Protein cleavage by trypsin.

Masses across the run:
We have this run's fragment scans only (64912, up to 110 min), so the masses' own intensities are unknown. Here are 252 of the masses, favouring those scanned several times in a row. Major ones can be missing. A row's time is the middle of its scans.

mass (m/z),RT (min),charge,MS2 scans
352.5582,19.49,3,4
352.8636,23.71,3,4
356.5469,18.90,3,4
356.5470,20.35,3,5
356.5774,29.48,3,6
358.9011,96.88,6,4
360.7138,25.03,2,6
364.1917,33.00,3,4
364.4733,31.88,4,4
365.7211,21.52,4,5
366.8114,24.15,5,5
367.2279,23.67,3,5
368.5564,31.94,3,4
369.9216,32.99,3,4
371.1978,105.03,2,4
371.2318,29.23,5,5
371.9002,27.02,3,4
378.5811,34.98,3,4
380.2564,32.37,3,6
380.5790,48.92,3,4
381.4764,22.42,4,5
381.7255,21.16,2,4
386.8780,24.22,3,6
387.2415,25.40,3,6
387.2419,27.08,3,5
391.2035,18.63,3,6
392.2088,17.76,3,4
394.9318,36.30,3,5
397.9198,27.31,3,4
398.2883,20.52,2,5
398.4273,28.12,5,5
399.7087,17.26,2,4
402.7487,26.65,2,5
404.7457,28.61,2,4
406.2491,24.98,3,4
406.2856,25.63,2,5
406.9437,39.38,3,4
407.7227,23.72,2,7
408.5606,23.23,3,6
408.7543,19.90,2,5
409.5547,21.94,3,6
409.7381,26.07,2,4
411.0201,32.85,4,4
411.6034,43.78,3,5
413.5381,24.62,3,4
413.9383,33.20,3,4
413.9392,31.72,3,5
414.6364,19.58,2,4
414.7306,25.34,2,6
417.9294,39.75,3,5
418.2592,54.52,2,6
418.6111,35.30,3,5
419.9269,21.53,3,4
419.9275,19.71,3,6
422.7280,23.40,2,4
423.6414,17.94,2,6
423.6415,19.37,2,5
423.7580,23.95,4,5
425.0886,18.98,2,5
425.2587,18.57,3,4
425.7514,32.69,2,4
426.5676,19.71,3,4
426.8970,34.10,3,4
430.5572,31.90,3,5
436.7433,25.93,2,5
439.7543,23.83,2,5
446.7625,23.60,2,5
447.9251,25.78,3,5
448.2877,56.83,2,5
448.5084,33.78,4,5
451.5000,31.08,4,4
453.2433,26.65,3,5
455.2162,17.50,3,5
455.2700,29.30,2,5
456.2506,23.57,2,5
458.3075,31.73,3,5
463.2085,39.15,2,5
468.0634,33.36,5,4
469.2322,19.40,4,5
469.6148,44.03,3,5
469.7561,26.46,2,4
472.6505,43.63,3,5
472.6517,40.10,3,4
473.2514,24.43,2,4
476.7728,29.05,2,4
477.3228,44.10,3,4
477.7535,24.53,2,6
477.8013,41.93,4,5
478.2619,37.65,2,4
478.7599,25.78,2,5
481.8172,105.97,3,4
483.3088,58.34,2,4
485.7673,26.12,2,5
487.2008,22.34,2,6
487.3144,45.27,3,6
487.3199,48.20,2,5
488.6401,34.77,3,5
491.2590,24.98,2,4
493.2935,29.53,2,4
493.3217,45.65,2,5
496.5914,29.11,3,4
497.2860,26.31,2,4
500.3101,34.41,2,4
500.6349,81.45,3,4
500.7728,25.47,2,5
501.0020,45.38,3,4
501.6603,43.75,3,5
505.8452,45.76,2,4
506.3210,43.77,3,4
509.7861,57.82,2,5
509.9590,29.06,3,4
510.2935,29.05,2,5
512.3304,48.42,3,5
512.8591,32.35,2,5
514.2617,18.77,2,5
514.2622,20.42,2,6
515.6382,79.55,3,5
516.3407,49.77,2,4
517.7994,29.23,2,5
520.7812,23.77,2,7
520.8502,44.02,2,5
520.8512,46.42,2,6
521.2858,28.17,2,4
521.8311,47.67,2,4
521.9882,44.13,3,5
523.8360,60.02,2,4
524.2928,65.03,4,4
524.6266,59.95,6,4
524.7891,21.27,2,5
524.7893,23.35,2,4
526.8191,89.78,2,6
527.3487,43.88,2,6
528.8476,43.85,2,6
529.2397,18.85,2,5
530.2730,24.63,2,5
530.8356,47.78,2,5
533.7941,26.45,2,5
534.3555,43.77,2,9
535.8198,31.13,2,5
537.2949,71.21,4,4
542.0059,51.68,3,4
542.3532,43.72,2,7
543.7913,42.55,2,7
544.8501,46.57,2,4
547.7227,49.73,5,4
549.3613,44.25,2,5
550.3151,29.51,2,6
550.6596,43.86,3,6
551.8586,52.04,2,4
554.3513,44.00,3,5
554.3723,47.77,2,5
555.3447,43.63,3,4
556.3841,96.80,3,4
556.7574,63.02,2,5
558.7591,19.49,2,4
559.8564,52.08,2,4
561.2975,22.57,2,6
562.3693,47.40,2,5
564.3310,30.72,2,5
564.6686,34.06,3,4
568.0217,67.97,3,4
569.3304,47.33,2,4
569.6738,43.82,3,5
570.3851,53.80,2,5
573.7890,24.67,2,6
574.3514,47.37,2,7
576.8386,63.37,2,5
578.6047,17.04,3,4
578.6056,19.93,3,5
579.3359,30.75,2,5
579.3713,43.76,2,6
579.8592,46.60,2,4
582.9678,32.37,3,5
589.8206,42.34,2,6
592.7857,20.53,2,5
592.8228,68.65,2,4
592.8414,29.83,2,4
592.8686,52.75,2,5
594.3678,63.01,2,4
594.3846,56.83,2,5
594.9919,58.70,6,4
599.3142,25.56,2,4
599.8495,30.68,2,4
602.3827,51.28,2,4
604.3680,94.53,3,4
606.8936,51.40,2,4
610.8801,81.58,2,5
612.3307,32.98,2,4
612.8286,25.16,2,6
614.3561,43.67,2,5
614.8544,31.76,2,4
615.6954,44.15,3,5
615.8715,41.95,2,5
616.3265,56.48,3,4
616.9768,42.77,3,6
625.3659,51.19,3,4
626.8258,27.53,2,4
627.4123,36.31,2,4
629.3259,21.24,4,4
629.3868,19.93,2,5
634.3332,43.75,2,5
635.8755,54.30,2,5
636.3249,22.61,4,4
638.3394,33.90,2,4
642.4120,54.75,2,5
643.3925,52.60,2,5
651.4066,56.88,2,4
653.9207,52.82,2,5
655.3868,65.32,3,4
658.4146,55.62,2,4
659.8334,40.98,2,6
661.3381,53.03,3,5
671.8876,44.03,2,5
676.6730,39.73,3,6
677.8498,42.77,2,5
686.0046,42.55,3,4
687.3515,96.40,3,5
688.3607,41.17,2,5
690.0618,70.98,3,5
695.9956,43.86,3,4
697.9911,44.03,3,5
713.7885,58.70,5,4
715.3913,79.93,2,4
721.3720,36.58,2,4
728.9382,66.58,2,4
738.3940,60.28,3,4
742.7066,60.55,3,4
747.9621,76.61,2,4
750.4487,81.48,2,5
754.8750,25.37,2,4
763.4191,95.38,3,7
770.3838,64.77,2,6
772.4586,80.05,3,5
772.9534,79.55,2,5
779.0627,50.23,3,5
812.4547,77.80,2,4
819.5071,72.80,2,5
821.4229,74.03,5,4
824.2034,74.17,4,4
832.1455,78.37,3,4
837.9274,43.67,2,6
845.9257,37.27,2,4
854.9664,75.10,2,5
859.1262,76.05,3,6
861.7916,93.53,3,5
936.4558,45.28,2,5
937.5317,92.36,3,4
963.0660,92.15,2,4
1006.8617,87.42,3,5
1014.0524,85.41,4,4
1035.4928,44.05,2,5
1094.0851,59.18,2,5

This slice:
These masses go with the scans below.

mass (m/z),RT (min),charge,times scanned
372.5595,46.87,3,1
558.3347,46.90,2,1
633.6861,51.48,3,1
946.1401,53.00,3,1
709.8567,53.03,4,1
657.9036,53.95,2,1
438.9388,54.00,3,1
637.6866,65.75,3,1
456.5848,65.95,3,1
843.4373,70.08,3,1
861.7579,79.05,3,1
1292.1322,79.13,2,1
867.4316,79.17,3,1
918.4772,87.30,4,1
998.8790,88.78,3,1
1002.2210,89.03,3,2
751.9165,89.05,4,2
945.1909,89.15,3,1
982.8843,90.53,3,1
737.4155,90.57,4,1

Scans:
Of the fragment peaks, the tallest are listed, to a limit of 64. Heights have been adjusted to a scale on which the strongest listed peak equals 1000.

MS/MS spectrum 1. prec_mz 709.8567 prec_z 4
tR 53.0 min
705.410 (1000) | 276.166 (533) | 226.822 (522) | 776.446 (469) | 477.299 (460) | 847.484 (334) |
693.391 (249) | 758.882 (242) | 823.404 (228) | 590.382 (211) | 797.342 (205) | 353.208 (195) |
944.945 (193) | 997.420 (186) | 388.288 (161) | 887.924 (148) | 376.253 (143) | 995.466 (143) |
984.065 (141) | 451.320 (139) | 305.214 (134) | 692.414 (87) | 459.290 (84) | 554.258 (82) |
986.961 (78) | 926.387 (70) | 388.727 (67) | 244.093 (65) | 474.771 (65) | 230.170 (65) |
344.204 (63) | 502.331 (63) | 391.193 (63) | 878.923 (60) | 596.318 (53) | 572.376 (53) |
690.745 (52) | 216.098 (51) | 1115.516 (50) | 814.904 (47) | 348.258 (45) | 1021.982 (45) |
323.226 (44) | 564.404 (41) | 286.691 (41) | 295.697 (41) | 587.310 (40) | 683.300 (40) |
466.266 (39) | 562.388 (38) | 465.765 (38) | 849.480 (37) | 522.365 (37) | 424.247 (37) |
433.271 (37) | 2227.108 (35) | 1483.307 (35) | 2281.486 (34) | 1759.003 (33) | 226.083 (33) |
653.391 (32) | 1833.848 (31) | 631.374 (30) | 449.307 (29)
Peak labels: 216.098 -> internal-TN | 226.083 -> internal-NE-18 | 244.093 -> internal-NE | 276.166 -> y2 | 305.214 -> cleaved tag | 348.258 -> a1 | 376.253 -> b1 | 391.193 -> y3 | 449.307 -> a2 | 459.290 -> b2-18 | 477.299 -> b2 | 554.258 -> y4 | 562.388 -> a3 | 572.376 -> b3-18 | 590.382 -> b3 | 683.300 -> y5 | 705.410 -> b4 | 758.882 -> y10(2+) | 776.446 -> b5 | 797.342 -> y6 | 823.404 -> y11(2+) | 847.484 -> b6 | 878.923 -> y12-18(2+) | 887.924 -> y12(2+) | 926.387 -> y7 | 944.945 -> y13(2+) | 986.961 -> y14-17(2+) | 995.466 -> y14(2+) | 997.420 -> y8 | 1021.982 -> y15-18(2+) | 1115.516 -> y17-17(2+)
Leading candidate: (tmtpro)-ATIDAATNEESK(tmtpro)AENEYDTR (firm)

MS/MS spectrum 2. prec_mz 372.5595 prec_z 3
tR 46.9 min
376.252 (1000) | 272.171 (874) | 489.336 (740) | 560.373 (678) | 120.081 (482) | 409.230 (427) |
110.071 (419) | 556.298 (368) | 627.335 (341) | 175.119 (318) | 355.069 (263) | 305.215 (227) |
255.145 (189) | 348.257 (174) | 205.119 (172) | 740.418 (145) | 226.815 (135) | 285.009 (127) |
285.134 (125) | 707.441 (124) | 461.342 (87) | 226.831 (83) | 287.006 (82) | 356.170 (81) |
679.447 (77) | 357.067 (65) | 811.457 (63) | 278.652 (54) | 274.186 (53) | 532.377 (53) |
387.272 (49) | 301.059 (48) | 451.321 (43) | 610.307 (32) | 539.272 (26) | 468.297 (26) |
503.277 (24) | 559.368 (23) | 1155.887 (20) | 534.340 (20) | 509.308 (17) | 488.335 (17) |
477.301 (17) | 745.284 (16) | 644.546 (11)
Peak labels: 110.071 -> imm H | 120.081 -> imm F | 175.119 -> y1 | 205.119 -> y3(2+) | 255.145 -> y2-17 | 272.171 -> y2 | 278.652 -> y4(2+) | 285.134 -> internal-FH | 305.215 -> cleaved tag | 348.257 -> a1 | 356.170 -> internal-AFH | 376.252 -> b1 | 409.230 -> y3 | 461.342 -> a2 | 489.336 -> b2 | 532.377 -> a3 | 539.272 -> y4-17 | 556.298 -> y4 | 560.373 -> b3 | 610.307 -> y5-17 | 627.335 -> y5 | 679.447 -> a4 | 707.441 -> b4 | 740.418 -> y6
Leading candidate: (tmtpro)-ALAFHPR (firm)

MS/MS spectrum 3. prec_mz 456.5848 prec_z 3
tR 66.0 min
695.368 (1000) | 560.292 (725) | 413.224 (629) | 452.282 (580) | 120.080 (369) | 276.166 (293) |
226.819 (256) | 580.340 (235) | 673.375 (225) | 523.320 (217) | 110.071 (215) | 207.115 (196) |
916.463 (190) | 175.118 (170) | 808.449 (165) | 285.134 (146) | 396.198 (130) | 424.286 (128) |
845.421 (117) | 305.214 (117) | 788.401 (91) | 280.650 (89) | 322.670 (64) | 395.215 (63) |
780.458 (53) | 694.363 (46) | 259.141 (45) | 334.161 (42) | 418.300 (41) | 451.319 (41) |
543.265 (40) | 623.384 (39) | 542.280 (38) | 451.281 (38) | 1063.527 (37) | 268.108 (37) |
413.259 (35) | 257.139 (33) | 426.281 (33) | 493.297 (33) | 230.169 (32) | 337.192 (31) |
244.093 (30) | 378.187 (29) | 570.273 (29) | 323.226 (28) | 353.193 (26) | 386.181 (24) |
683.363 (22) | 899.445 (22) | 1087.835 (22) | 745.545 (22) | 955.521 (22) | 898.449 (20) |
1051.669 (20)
Peak labels: 110.071 -> imm H | 120.080 -> imm F | 175.118 -> y1 | 207.115 -> y3(2+) | 244.093 -> internal-AGD | 257.139 -> internal-FH-28 | 259.141 -> y2-17 | 276.166 -> y2 | 280.650 -> y4(2+) | 285.134 -> internal-FH | 305.214 -> cleaved tag | 337.192 -> y5(2+) | 386.181 -> internal-FHT | 395.215 -> y3-18 | 396.198 -> y3-17 | 413.224 -> y3 | 424.286 -> a1 | 452.282 -> b1 | 523.320 -> b2 | 542.280 -> y4-18 | 543.265 -> y4-17 | 560.292 -> y4 | 580.340 -> b3 | 673.375 -> y5 | 695.368 -> b4 | 780.458 -> a5 | 788.401 -> y6 | 808.449 -> b5 | 845.421 -> y7 | 898.449 -> y8-18 | 899.445 -> y8-18 isotope | 916.463 -> y8 | 955.521 -> b6
Leading candidate: (tmtpro)-FAGDLFHTR (firm)

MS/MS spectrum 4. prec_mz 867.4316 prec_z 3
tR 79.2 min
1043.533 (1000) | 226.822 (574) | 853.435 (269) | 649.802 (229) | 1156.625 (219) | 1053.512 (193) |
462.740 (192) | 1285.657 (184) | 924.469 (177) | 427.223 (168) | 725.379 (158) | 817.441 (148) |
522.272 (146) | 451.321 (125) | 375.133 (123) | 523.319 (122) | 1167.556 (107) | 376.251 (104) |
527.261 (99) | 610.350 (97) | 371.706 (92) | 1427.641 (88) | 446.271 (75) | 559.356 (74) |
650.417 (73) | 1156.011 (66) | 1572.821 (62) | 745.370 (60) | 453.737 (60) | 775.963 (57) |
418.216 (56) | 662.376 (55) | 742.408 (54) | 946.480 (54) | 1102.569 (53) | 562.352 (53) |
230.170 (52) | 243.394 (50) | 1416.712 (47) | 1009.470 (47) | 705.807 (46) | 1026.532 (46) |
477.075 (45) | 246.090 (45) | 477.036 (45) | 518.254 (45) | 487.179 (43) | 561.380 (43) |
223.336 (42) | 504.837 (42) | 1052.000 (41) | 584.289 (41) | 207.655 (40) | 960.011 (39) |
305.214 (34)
Peak labels: 305.214 -> cleaved tag | 376.251 -> b1 | 446.271 -> y4 | 522.272 -> y9(2+) | 523.319 -> b2 | 559.356 -> y5 | 610.350 -> b3 | 725.379 -> b4 | 817.441 -> y7 | 853.435 -> b5 | 924.469 -> b6 | 946.480 -> y8 | 1043.533 -> y9 | 1053.512 -> b7 | 1156.625 -> y10 | 1167.556 -> b8 | 1285.657 -> y11
Leading candidate: (tmtpro)-AFSDQAENM(ox)ELPEEEISLAR picked at isotope +1 (good)

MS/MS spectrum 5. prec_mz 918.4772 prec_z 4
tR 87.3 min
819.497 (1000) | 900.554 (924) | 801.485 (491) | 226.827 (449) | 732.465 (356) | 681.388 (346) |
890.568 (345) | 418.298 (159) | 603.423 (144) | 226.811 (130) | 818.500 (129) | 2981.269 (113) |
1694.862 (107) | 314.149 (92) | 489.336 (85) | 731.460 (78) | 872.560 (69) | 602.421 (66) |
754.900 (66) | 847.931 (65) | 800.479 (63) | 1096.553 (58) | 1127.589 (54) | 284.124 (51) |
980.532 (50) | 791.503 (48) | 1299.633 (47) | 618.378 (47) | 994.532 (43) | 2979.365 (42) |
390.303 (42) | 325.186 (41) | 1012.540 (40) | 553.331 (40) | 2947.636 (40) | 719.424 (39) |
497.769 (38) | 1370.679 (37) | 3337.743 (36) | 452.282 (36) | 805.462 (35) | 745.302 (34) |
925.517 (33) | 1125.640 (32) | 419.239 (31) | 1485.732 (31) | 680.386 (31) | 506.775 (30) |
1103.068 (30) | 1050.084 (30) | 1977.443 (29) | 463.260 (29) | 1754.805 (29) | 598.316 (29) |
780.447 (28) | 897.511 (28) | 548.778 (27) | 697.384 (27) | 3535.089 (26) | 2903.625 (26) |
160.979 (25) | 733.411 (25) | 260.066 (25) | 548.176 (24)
Peak labels: 452.282 -> b1 | 553.331 -> b2 | 681.388 -> b3 | 780.447 -> y6 | 847.931 -> y15(2+) | 897.511 -> a5 | 925.517 -> b5 | 980.532 -> y8 | 994.532 -> b6-18 | 1012.540 -> b6 | 1103.068 -> y21(2+) | 1125.640 -> b7 | 1127.589 -> y9 | 1299.633 -> y11 | 1370.679 -> y12 | 1694.862 -> y15
Leading candidate: (tmtpro)-FTQPFSLVNQPDAVGAPINAGDFAEQINHIR (good)

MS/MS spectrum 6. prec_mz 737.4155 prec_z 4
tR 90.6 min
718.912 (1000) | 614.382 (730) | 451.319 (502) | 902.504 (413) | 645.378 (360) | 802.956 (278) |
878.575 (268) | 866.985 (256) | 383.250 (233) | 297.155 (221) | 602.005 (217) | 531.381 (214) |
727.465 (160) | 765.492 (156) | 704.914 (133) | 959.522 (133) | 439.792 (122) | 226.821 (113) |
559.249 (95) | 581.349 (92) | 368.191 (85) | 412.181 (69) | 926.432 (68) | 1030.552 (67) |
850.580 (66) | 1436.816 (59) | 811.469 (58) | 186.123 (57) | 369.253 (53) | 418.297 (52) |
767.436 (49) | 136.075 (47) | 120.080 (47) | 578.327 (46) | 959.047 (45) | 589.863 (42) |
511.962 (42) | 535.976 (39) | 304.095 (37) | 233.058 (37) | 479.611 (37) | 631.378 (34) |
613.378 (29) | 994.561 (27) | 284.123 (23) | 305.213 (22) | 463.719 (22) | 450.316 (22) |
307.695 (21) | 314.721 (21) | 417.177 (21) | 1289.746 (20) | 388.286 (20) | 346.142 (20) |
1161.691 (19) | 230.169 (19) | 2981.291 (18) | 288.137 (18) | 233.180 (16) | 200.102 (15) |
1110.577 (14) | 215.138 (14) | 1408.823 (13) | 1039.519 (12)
Peak labels: 120.080 -> imm F | 136.075 -> imm Y | 200.102 -> internal-AQ | 233.058 -> internal-CE | 284.123 -> internal-PAD | 288.137 -> internal-LAC | 297.155 -> internal-PAQ | 304.095 -> internal-ACE | 305.213 -> cleaved tag | 307.695 -> y2(2+) | 346.142 -> internal-CEL | 368.191 -> internal-PAQA | 383.250 -> b4(2+) | 412.181 -> internal-PADQ | 417.177 -> internal-LACE | 418.297 -> b1 | 439.792 -> b5(2+) | 451.319 -> y1 | 531.381 -> b2 | 559.249 -> internal-PADQF | 581.349 -> b8(2+) | 614.382 -> y2 | 645.378 -> b9(2+) | 718.912 -> b10(2+) | 727.465 -> y3 | 765.492 -> b4 | 767.436 -> b11(2+) | 802.956 -> b12(2+) | 850.580 -> a5 | 866.985 -> b13(2+) | 878.575 -> b5 | 902.504 -> b14(2+) | 959.047 -> b15(2+) | 959.522 -> y5 | 994.561 -> b16(2+) | 1030.552 -> y6 | 1161.691 -> b8 | 1289.746 -> b9 | 1408.823 -> a10 | 1436.816 -> b10
Leading candidate: (tmtpro)-LLPHIPADQFPAQALACELYK(tmtpro) (firm)

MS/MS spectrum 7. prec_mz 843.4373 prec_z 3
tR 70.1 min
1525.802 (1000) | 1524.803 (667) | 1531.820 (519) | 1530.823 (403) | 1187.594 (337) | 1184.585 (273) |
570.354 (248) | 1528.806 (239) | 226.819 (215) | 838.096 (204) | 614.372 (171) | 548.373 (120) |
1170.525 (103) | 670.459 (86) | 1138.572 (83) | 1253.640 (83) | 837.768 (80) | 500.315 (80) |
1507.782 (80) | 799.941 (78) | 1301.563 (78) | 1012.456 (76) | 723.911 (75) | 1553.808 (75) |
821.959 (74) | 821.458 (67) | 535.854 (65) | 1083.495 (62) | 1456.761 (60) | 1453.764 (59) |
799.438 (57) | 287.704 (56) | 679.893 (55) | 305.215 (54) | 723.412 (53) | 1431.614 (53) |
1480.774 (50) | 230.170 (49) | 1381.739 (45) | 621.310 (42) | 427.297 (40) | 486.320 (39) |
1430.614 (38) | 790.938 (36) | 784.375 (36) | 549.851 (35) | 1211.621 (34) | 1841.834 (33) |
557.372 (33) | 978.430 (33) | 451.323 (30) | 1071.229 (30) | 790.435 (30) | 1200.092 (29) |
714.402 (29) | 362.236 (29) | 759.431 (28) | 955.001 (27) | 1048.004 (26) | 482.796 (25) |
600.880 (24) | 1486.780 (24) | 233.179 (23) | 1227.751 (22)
Peak labels: 287.704 -> b2(2+) | 305.215 -> cleaved tag | 500.315 -> b6(2+) | 549.851 -> b7(2+) | 557.372 -> b2-17 | 614.372 -> b8(2+) | 621.310 -> y5 | 670.459 -> b3-17 | 679.893 -> b9(2+) | 714.402 -> b10-18(2+) | 723.412 -> b10(2+) | 723.911 -> b10(2+) isotope | 784.375 -> y6 | 837.768 -> precursor-17(3+) | 838.096 -> precursor-17(3+) isotope | 1012.456 -> y8 | 1083.495 -> y9 | 1170.525 -> y10 | 1227.751 -> b8 | 1301.563 -> y11 | 1430.614 -> y12 | 1431.614 -> y12 isotope | 1841.834 -> y16
Leading candidate: (tmtpro)-LRLPSQVEMSANNYNNFAR (firm)

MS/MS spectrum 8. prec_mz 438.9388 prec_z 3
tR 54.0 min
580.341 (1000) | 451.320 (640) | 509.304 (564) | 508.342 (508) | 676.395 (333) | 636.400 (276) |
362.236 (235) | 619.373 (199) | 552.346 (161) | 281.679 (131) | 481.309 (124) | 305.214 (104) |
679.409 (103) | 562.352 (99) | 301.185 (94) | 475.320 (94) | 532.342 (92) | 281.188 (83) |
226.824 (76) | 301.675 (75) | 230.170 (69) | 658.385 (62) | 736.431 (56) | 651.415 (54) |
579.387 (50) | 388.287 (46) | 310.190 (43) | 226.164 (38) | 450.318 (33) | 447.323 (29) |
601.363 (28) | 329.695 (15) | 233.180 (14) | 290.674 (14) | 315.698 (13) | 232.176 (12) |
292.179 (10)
Peak labels: 226.164 -> y1(2+) | 281.679 -> y2-17(2+) | 305.214 -> cleaved tag | 310.190 -> y3-17(2+) | 362.236 -> b1 | 451.320 -> y1 | 481.309 -> a2 | 509.304 -> b2 | 552.346 -> a3 | 562.352 -> y2-17 | 580.341 -> b3 | 619.373 -> y3-17 | 636.400 -> y3 | 651.415 -> a4 | 679.409 -> b4 | 736.431 -> b5
Leading candidate: (tmtpro)-GFAVGQK(tmtpro) (good)

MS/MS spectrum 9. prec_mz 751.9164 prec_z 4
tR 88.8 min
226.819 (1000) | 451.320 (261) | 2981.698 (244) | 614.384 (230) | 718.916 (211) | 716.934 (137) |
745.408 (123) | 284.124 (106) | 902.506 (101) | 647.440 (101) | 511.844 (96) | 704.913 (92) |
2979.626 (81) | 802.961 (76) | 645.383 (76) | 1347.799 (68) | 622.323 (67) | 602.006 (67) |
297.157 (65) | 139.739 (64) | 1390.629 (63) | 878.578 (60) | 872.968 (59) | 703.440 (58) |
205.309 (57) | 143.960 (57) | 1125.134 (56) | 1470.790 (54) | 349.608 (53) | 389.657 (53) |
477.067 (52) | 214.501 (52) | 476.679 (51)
Peak labels: 284.124 -> internal-PAD | 297.157 -> internal-PAQ | 451.320 -> y1 | 614.384 -> y2 | 645.383 -> b9(2+) | 718.916 -> b10(2+) | 802.961 -> b12(2+) | 878.578 -> b5 | 902.506 -> b14(2+) | 1470.790 -> y10
Leading candidate: (tmtpro)-LLPHIPADQFPAQALAC(cam)ELYK(tmtpro) picked at isotope +1 (tentative) / (tmtpro)-LLPHIPADQFPAQ(deam)ALAC(cam)ELYK(tmtpro) (tentative)
The 1 Da shift has two readings: isotope or deamidation.

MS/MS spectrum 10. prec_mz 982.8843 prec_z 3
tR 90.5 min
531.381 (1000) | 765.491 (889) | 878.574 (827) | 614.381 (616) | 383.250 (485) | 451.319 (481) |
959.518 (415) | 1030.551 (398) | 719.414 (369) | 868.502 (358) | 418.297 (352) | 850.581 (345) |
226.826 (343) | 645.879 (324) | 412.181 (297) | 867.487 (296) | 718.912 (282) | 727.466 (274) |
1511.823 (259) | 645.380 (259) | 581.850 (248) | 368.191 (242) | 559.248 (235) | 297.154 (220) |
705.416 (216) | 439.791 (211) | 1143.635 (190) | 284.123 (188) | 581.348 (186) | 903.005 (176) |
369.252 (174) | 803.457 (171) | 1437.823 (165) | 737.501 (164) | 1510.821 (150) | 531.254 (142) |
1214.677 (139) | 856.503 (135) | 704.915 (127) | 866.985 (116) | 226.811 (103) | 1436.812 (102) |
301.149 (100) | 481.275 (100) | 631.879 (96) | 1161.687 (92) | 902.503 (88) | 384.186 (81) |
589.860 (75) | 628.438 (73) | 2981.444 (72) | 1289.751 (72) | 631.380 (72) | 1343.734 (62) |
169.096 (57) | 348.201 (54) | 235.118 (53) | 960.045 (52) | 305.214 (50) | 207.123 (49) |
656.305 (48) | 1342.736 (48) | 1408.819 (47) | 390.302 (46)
Same neutral mass as scan 6, at another charge and at about the same time. Shared peaks include that scan's b10(2+), b13(2+), b14(2+), y1, y2, y3, y5 and y6.
Peak labels: 169.096 -> internal-PA | 207.123 -> internal-PH-28 | 235.118 -> internal-PH | 284.123 -> internal-PAD | 297.154 -> internal-PAQ | 305.214 -> cleaved tag | 348.201 -> internal-LPH | 368.191 -> internal-PAQA | 383.250 -> b4(2+) | 390.302 -> a1 | 412.181 -> internal-PADQ | 418.297 -> b1 | 439.791 -> b5(2+) | 451.319 -> y1 | 481.275 -> internal-PAQAL | 531.381 -> b2 | 559.248 -> internal-PADQF | 581.348 -> b8(2+) | 581.850 -> b8(2+) isotope | 614.381 -> y2 | 628.438 -> b3 | 645.380 -> b9(2+) | 645.879 -> b9(2+) isotope | 656.305 -> internal-PADQFP | 718.912 -> b10(2+) | 719.414 -> b10(2+) isotope | 727.466 -> y3 | 737.501 -> a4 | 765.491 -> b4 | 850.581 -> a5 | 856.503 -> y4 | 866.985 -> b13(2+) | 878.574 -> b5 | 902.503 -> b14(2+) | 903.005 -> b14(2+) isotope | 959.518 -> y5 | 1030.551 -> y6 | 1143.635 -> y7 | 1161.687 -> b8 | 1214.677 -> y8 | 1289.751 -> b9 | 1342.736 -> y9 | 1343.734 -> y9 isotope | 1408.819 -> a10 | 1436.812 -> b10 | 1437.823 -> b10 isotope | 1510.821 -> y11 | 1511.823 -> y11 isotope
Leading candidate: (tmtpro)-LLPHIPADQFPAQALACELYK(tmtpro) (firm)

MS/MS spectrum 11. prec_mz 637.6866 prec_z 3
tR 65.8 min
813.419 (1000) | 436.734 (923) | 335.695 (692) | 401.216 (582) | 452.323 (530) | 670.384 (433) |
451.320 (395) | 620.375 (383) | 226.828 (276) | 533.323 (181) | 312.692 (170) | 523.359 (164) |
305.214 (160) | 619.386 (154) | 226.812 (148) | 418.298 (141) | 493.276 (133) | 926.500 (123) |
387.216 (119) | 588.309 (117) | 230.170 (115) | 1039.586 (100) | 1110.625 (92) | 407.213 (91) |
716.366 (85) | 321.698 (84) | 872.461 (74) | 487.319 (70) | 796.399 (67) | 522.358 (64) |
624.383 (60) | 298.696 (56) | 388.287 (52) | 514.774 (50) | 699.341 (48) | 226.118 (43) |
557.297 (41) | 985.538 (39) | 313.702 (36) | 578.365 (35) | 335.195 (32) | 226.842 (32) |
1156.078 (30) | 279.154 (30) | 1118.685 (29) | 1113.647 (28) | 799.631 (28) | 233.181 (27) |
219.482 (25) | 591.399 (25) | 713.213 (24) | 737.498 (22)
Peak labels: 226.118 -> internal-PQ | 305.214 -> cleaved tag | 335.695 -> b3(2+) | 401.216 -> b4(2+) | 407.213 -> y7(2+) | 418.298 -> b1 | 436.734 -> b5(2+) | 493.276 -> b6(2+) | 533.323 -> b2 | 588.309 -> y5 | 670.384 -> b3 | 699.341 -> y6-17 | 716.366 -> y6 | 796.399 -> y7-17 | 813.419 -> y7 | 872.461 -> b5 | 926.500 -> y8 | 985.538 -> b6 | 1039.586 -> y9 | 1110.625 -> y10
Leading candidate: (tmtpro)-IS(fo)HMALLPQGQVER (good)

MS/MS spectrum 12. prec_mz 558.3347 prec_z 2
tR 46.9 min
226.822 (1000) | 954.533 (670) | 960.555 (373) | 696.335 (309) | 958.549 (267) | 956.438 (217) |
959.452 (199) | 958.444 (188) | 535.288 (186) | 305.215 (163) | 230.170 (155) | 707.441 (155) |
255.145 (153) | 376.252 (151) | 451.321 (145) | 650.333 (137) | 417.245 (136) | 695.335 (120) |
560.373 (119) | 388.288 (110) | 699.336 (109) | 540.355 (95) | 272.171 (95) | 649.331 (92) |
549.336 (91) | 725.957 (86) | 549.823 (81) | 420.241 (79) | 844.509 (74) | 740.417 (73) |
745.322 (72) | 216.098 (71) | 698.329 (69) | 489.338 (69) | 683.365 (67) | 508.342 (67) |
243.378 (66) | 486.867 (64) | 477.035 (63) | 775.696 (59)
Same neutral mass as scan 2, in a different charge state and at about the same time. Recurring here: that scan's b1, b2, b3, b4, y2 and y6.
Peak labels: 255.145 -> y2-17 | 272.171 -> y2 | 305.215 -> cleaved tag | 376.252 -> b1 | 489.338 -> b2 | 549.336 -> precursor-18(2+) | 549.823 -> precursor-17(2+) | 560.373 -> b3 | 707.441 -> b4 | 740.417 -> y6 | 844.509 -> b5
Leading candidate: (tmtpro)-ALAFHPR (firm)

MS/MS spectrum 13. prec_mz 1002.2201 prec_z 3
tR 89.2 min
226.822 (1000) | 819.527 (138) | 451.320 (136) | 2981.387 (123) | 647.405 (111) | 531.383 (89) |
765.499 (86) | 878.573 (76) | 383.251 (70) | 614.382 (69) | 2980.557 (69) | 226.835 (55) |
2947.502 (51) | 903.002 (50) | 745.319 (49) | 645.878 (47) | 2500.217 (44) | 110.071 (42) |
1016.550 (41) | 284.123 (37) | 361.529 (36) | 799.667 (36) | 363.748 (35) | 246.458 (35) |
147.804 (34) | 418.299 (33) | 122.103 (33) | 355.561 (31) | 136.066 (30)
Relative to scan 6, the neutral mass is about 58.01 Da heavier. The peaks in common include scan 6's b1, b2, b4, b4(2+), b5, y1 and y2.
Peak labels: 110.071 -> imm H | 284.123 -> internal-PAD | 383.251 -> b4(2+) | 418.299 -> b1 | 451.320 -> y1 | 531.383 -> b2 | 614.382 -> y2 | 645.878 -> b9(2+) | 765.499 -> b4 | 878.573 -> b5 | 903.002 -> b14(2+) | 1016.550 -> y5
Leading candidate: (tmtpro)-LLPHIPADQ(deam)FPAQALAC(cam)ELYK(tmtpro) (fair) / (tmtpro)-LLPHIPADQFPAQ(deam)ALAC(cam)ELYK(tmtpro) (speculative)

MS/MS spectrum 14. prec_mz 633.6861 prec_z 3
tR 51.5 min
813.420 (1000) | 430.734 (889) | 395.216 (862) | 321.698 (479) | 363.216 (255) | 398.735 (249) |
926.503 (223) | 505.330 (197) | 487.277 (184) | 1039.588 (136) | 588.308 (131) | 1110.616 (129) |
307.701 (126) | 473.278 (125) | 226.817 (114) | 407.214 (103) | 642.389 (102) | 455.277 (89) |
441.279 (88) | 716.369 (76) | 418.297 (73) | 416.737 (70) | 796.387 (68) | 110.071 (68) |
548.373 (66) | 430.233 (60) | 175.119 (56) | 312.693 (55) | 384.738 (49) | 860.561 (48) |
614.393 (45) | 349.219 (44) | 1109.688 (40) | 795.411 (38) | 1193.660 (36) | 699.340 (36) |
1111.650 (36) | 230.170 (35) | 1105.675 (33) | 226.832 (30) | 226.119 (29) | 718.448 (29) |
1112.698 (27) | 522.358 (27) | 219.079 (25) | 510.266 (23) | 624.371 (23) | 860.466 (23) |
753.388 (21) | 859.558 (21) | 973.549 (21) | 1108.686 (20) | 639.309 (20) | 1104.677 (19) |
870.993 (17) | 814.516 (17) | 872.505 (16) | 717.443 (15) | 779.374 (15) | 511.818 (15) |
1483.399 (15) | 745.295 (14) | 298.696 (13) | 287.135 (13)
Compared with scan 11, this peptide measures about 12.00 Da lighter. Shared peaks include that scan's b1, y5, y6, y7, y7(2+), y8, y9 and y10. Shifted by that mass, divided by the ion's charge: that scan's b4(2+) to 395.216, b5 to 860.466, b5(2+) to 430.734, b6 to 973.549, b6(2+) to 487.277.
Peak labels: 110.071 -> imm H | 175.119 -> y1 | 219.079 -> internal-M(ox)A | 226.119 -> internal-PQ | 287.135 -> y2-17 | 312.693 -> b3-18(2+) | 321.698 -> b3(2+) | 395.216 -> b4(2+) | 407.214 -> y7(2+) | 418.297 -> b1 | 430.734 -> b5(2+) | 487.277 -> b6(2+) | 505.330 -> b2 | 510.266 -> internal-PQGQV | 588.308 -> y5 | 614.393 -> a3 | 639.309 -> internal-PQGQVE | 642.389 -> b3 | 699.340 -> y6-17 | 716.369 -> y6 | 795.411 -> y7-18 | 796.387 -> y7-17 | 813.420 -> y7 | 860.466 -> b5 | 926.503 -> y8 | 973.549 -> b6 | 1039.588 -> y9 | 1110.616 -> y10 | 1193.660 -> y11-64
Leading candidate: (tmtpro)-ISHM(ox)ALLPQGQVER (firm)

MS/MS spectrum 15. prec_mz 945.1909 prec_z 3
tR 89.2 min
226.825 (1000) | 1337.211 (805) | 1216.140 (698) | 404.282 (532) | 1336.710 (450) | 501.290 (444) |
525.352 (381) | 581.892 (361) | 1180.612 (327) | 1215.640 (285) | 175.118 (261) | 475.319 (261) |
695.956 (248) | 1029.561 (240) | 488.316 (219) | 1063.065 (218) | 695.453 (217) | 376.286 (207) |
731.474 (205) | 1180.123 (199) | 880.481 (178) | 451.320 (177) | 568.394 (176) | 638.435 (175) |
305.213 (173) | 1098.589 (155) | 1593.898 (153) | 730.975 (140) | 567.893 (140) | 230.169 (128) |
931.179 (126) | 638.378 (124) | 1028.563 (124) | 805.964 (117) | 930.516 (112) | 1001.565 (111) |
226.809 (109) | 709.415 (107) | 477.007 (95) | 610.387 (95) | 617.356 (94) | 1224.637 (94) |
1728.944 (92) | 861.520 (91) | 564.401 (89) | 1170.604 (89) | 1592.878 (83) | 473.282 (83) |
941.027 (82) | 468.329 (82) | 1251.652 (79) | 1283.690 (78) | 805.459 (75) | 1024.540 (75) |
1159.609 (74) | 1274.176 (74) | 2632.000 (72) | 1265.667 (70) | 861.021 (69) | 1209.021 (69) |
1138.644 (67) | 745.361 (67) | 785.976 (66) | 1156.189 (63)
Peak labels: 175.118 -> y1 | 305.213 -> cleaved tag | 376.286 -> a1 | 404.282 -> b1 | 475.319 -> b2 | 488.316 -> y4 | 501.290 -> y8(2+) | 610.387 -> a3 | 617.356 -> y5 | 638.378 -> b3 | 709.415 -> b4 | 805.459 -> y14(2+) | 805.964 -> y14(2+) isotope | 880.481 -> b7 | 1001.565 -> y8 | 1063.065 -> y20(2+) | 1098.589 -> y21(2+) | 1170.604 -> y10-17 | 1180.123 -> y22(2+) | 1215.640 -> y23(2+) | 1216.140 -> y23(2+) isotope | 1224.637 -> b10 | 1283.690 -> y11-17 | 1592.878 -> y14-17
Leading candidate: (tmtpro)-VAYAGGGWGTPVLLADRVEELSLR (good)

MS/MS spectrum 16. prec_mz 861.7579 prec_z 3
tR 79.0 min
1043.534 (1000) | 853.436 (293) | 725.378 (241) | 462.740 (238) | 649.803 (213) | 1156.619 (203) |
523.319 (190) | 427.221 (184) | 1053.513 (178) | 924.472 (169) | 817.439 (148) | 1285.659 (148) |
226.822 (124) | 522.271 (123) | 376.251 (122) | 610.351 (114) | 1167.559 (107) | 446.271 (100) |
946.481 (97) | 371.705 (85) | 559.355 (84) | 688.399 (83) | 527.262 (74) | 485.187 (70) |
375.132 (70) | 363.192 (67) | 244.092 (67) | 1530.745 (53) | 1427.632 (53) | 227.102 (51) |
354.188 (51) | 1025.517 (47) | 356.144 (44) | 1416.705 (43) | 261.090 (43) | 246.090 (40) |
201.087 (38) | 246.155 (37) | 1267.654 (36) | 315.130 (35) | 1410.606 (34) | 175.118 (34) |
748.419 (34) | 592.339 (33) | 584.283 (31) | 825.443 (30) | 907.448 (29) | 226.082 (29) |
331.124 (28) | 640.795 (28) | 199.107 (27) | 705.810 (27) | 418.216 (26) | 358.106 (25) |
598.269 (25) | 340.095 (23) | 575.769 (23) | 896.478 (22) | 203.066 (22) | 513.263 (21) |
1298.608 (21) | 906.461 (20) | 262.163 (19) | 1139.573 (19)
Peak labels: 175.118 -> y1 | 199.107 -> internal-PE-28 | 201.087 -> internal-AE | 203.066 -> internal-SD | 227.102 -> internal-PE | 244.092 -> internal-DQ | 246.090 -> internal-NM | 246.155 -> y2 | 261.090 -> internal-ME | 315.130 -> internal-DQA | 331.124 -> internal-SDQ | 356.144 -> internal-PEE | 375.132 -> internal-ENM | 376.251 -> b1 | 446.271 -> y4 | 485.187 -> internal-PEEE | 513.263 -> y9-18(2+) | 522.271 -> y9(2+) | 523.319 -> b2 | 559.355 -> y5 | 592.339 -> b3-18 | 598.269 -> internal-PEEEI | 610.351 -> b3 | 688.399 -> y6 | 725.378 -> b4 | 817.439 -> y7 | 825.443 -> a5 | 853.436 -> b5 | 896.478 -> a6 | 906.461 -> b6-18 | 907.448 -> b6-17 | 924.472 -> b6 | 946.481 -> y8 | 1025.517 -> y9-18 | 1043.534 -> y9 | 1053.513 -> b7 | 1156.619 -> y10 | 1167.559 -> b8 | 1267.654 -> y11-18 | 1285.659 -> y11 | 1298.608 -> b9 | 1410.606 -> b10-17 | 1416.705 -> y12 | 1427.632 -> b10 | 1530.745 -> y13
Leading candidate: (tmtpro)-AFSDQAENMELPEEEISLAR (firm)

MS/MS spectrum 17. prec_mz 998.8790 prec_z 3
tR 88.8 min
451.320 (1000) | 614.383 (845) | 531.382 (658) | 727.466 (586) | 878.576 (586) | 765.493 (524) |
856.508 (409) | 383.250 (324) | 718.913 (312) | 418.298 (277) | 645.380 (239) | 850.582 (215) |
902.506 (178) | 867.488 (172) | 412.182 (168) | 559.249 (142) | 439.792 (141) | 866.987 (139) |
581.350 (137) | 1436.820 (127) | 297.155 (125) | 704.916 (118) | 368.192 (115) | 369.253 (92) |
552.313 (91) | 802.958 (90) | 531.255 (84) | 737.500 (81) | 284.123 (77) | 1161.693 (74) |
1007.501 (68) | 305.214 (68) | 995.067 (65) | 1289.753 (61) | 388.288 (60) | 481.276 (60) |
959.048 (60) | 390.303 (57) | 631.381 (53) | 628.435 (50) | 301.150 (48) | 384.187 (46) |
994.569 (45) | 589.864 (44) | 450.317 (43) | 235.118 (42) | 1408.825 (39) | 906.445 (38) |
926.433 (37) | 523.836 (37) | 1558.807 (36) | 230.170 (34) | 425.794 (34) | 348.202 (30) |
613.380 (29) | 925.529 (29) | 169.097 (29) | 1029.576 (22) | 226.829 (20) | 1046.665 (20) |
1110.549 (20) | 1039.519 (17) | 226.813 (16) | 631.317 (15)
Compared with scan 6, the neutral mass is about 47.98 Da heavier. Recurring here: that scan's b12(2+), b13(2+), b14(2+), b15(2+), b16(2+), y1, y2 and y3. Moved by the same mass: scan 6's y5 to 1007.501.
Peak labels: 169.097 -> internal-PA | 235.118 -> internal-PH | 284.123 -> internal-PAD | 297.155 -> internal-PAQ | 305.214 -> cleaved tag | 348.202 -> internal-LPH | 368.192 -> internal-PAQA | 383.250 -> b4(2+) | 390.303 -> a1 | 412.182 -> internal-PADQ | 418.298 -> b1 | 439.792 -> b5(2+) | 451.320 -> y1 | 481.276 -> internal-PAQAL | 523.836 -> b7(2+) | 531.255 -> y6-17(2+) | 531.382 -> b2 | 552.313 -> internal-PAQALA | 559.249 -> internal-PADQF | 581.350 -> b8(2+) | 614.383 -> y2 | 628.435 -> b3 | 631.317 -> internal-PHIPAD | 645.380 -> b9(2+) | 718.913 -> b10(2+) | 727.466 -> y3 | 737.500 -> a4 | 765.493 -> b4 | 802.958 -> b12(2+) | 850.582 -> a5 | 856.508 -> y4 | 866.987 -> b13(2+) | 867.488 -> b13(2+) isotope | 878.576 -> b5 | 902.506 -> b14(2+) | 959.048 -> b15(2+) | 994.569 -> b16(2+) | 995.067 -> b16(2+) isotope | 1007.501 -> y5 | 1046.665 -> b7 | 1161.693 -> b8 | 1289.753 -> b9 | 1408.825 -> a10 | 1436.820 -> b10 | 1558.807 -> y11
Leading candidate: (tmtpro)-LLPHIPADQFPAQALAC(triox)ELYK(tmtpro) (good)

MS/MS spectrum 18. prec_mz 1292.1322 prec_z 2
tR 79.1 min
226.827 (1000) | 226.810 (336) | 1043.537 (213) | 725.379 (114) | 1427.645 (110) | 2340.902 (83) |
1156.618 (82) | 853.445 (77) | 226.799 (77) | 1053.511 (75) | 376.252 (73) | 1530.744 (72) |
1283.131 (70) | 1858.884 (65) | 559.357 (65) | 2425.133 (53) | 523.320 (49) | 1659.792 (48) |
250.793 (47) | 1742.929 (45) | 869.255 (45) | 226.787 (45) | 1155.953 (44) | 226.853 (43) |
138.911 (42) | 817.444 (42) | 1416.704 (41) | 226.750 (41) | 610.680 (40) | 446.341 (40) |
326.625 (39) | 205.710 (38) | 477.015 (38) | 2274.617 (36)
Same neutral mass as scan 16, at another charge and at about the same time. The peaks in common include scan 16's b7, b10, y5, y7, y9, y10, y12 and y13.
Peak labels: 376.252 -> b1 | 523.320 -> b2 | 559.357 -> y5 | 725.379 -> b4 | 817.444 -> y7 | 853.445 -> b5 | 1043.537 -> y9 | 1053.511 -> b7 | 1156.618 -> y10 | 1283.131 -> precursor-18(2+) | 1416.704 -> y12 | 1427.645 -> b10 | 1530.744 -> y13 | 1659.792 -> y14 | 1858.884 -> y16
Leading candidate: (tmtpro)-AFSDQAENMELPEEEISLAR (firm)

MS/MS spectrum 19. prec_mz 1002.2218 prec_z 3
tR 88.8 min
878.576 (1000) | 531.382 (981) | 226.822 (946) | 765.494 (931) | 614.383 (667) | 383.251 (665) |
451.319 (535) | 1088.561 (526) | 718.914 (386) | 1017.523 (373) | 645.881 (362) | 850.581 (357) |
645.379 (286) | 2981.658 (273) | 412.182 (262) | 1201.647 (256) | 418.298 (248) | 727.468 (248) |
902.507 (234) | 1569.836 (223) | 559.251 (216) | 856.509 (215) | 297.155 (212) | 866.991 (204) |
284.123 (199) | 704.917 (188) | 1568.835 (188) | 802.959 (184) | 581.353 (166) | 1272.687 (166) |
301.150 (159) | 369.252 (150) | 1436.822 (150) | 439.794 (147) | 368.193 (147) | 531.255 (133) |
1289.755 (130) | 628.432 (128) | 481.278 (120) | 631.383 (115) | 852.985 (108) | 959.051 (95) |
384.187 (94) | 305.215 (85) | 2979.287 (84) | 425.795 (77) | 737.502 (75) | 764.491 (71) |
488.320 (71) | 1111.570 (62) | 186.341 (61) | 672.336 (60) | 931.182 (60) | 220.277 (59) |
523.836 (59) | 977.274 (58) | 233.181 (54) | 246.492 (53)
Peak labels: 284.123 -> internal-PAD | 297.155 -> internal-PAQ | 305.215 -> cleaved tag | 368.193 -> internal-PAQA | 383.251 -> b4(2+) | 412.182 -> internal-PADQ | 418.298 -> b1 | 439.794 -> b5(2+) | 451.319 -> y1 | 481.278 -> internal-PAQAL | 488.320 -> b6(2+) | 523.836 -> b7(2+) | 531.382 -> b2 | 559.251 -> internal-PADQF | 581.353 -> b8(2+) | 614.383 -> y2 | 628.432 -> b3 | 645.379 -> b9(2+) | 645.881 -> b9(2+) isotope | 718.914 -> b10(2+) | 727.468 -> y3 | 737.502 -> a4 | 765.494 -> b4 | 802.959 -> b12(2+) | 850.581 -> a5 | 856.509 -> y4 | 866.991 -> b13(2+) | 878.576 -> b5 | 902.507 -> b14(2+) | 959.051 -> b15(2+) | 1111.570 -> y17-17(2+) | 1289.755 -> b9 | 1436.822 -> b10
Leading candidate: (tmtpro)-LLPHIPADQFPAQALAC(cam)ELYK(tmtpro) picked at isotope +1 (firm)

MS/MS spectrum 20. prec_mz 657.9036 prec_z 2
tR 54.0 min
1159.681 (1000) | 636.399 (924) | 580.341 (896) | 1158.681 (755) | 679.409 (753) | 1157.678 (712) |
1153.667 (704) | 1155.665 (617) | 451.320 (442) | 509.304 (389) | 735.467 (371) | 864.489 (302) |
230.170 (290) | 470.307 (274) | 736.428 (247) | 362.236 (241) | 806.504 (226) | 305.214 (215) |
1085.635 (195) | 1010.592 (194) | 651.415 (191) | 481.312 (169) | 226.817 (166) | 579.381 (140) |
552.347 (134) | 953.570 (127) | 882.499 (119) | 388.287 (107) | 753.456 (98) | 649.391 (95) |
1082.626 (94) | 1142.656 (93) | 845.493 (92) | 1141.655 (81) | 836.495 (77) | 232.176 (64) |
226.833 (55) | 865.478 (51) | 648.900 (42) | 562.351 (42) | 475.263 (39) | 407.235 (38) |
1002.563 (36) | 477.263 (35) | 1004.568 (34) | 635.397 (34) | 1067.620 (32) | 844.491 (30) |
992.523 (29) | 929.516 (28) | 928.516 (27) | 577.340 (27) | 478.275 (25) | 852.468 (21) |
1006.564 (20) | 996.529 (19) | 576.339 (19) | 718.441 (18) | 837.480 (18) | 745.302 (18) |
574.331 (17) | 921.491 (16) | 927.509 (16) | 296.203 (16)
The same neutral mass as scan 8, at another charge and at about the same time. Recurring here: scan 8's b1, b2, b3, b4, b5, y1 and y3.
Peak labels: 305.214 -> cleaved tag | 362.236 -> b1 | 451.320 -> y1 | 481.312 -> a2 | 509.304 -> b2 | 552.347 -> a3 | 562.351 -> y2-17 | 579.381 -> y2 | 580.341 -> b3 | 636.399 -> y3 | 648.900 -> precursor-18(2+) | 649.391 -> precursor-17(2+) | 651.415 -> a4 | 679.409 -> b4 | 718.441 -> y4-17 | 735.467 -> y4 | 736.428 -> b5 | 806.504 -> y5 | 836.495 -> a6 | 864.489 -> b6 | 953.570 -> y6
Leading candidate: (tmtpro)-GFAVGQK(tmtpro) (firm)

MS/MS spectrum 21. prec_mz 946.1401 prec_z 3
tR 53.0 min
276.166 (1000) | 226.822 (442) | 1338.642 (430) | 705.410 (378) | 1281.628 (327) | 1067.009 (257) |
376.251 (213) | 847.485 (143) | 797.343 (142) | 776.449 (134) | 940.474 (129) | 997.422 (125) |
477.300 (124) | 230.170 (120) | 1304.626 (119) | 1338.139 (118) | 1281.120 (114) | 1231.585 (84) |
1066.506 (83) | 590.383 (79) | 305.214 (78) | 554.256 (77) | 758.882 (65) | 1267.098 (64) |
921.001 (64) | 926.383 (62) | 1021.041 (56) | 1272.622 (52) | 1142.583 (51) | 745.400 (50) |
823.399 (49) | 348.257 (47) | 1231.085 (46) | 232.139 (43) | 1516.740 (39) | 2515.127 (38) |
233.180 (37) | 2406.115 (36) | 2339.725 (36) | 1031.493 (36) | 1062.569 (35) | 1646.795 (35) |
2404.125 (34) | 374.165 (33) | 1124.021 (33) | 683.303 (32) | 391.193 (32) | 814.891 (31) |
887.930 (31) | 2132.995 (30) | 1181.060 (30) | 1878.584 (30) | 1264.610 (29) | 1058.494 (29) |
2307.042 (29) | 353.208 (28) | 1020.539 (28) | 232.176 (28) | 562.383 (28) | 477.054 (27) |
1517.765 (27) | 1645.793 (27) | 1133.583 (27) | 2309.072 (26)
Same neutral mass as scan 1, in a different charge state and at about the same time. Recurring here: that scan's y4, y5, y6, y7, y8, y10(2+), y11(2+) and y12(2+).
Peak labels: 276.166 -> y2 | 305.214 -> cleaved tag | 348.257 -> a1 | 374.165 -> y3-17 | 376.251 -> b1 | 391.193 -> y3 | 477.300 -> b2 | 554.256 -> y4 | 562.383 -> a3 | 590.383 -> b3 | 683.303 -> y5 | 705.410 -> b4 | 758.882 -> y10(2+) | 776.449 -> b5 | 797.343 -> y6 | 814.891 -> y11-17(2+) | 823.399 -> y11(2+) | 847.485 -> b6 | 887.930 -> y12(2+) | 926.383 -> y7 | 997.422 -> y8 | 1020.539 -> b14(2+) | 1021.041 -> b14(2+) isotope | 1062.569 -> b8 | 1066.506 -> y16(2+) | 1124.021 -> y17(2+) | 1231.085 -> y19(2+) | 1231.585 -> y19(2+) isotope | 1272.622 -> b18-17(2+) | 1281.120 -> b18(2+) | 1281.628 -> b18(2+) isotope | 1645.793 -> y11 | 1646.795 -> y11 isotope
Leading candidate: (tmtpro)-ATIDAATNEESK(tmtpro)AENEYDTR (firm)

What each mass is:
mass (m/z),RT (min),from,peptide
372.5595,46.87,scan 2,(tmtpro)-ALAFHPR
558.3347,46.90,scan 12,(tmtpro)-ALAFHPR
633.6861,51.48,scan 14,(tmtpro)-ISHM(ox)ALLPQGQVER
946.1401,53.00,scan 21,(tmtpro)-ATIDAATNEESK(tmtpro)AENEYDTR
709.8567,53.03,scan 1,(tmtpro)-ATIDAATNEESK(tmtpro)AENEYDTR
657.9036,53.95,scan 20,(tmtpro)-GFAVGQK(tmtpro)
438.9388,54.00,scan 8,(tmtpro)-GFAVGQK(tmtpro)
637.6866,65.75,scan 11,(tmtpro)-IS(fo)HMALLPQGQVER
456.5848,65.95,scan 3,(tmtpro)-FAGDLFHTR
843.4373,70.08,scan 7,(tmtpro)-LRLPSQVEMSANNYNNFAR
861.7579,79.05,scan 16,(tmtpro)-AFSDQAENMELPEEEISLAR
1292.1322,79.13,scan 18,(tmtpro)-AFSDQAENMELPEEEISLAR
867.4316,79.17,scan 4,(tmtpro)-AFSDQAENM(ox)ELPEEEISLAR picked at isotope +1
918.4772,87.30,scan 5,(tmtpro)-FTQPFSLVNQPDAVGAPINAGDFAEQINHIR
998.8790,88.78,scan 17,(tmtpro)-LLPHIPADQFPAQALAC(triox)ELYK(tmtpro)
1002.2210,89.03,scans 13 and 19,(tmtpro)-LLPHIPADQFPAQALAC(cam)ELYK(tmtpro) picked at isotope +1
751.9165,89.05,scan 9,(tmtpro)-LLPHIPADQFPAQALAC(cam)ELYK(tmtpro) picked at isotope +1 (uncertain)
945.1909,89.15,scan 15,(tmtpro)-VAYAGGGWGTPVLLADRVEELSLR
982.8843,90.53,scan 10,(tmtpro)-LLPHIPADQFPAQALACELYK(tmtpro)
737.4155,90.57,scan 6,(tmtpro)-LLPHIPADQFPAQALACELYK(tmtpro)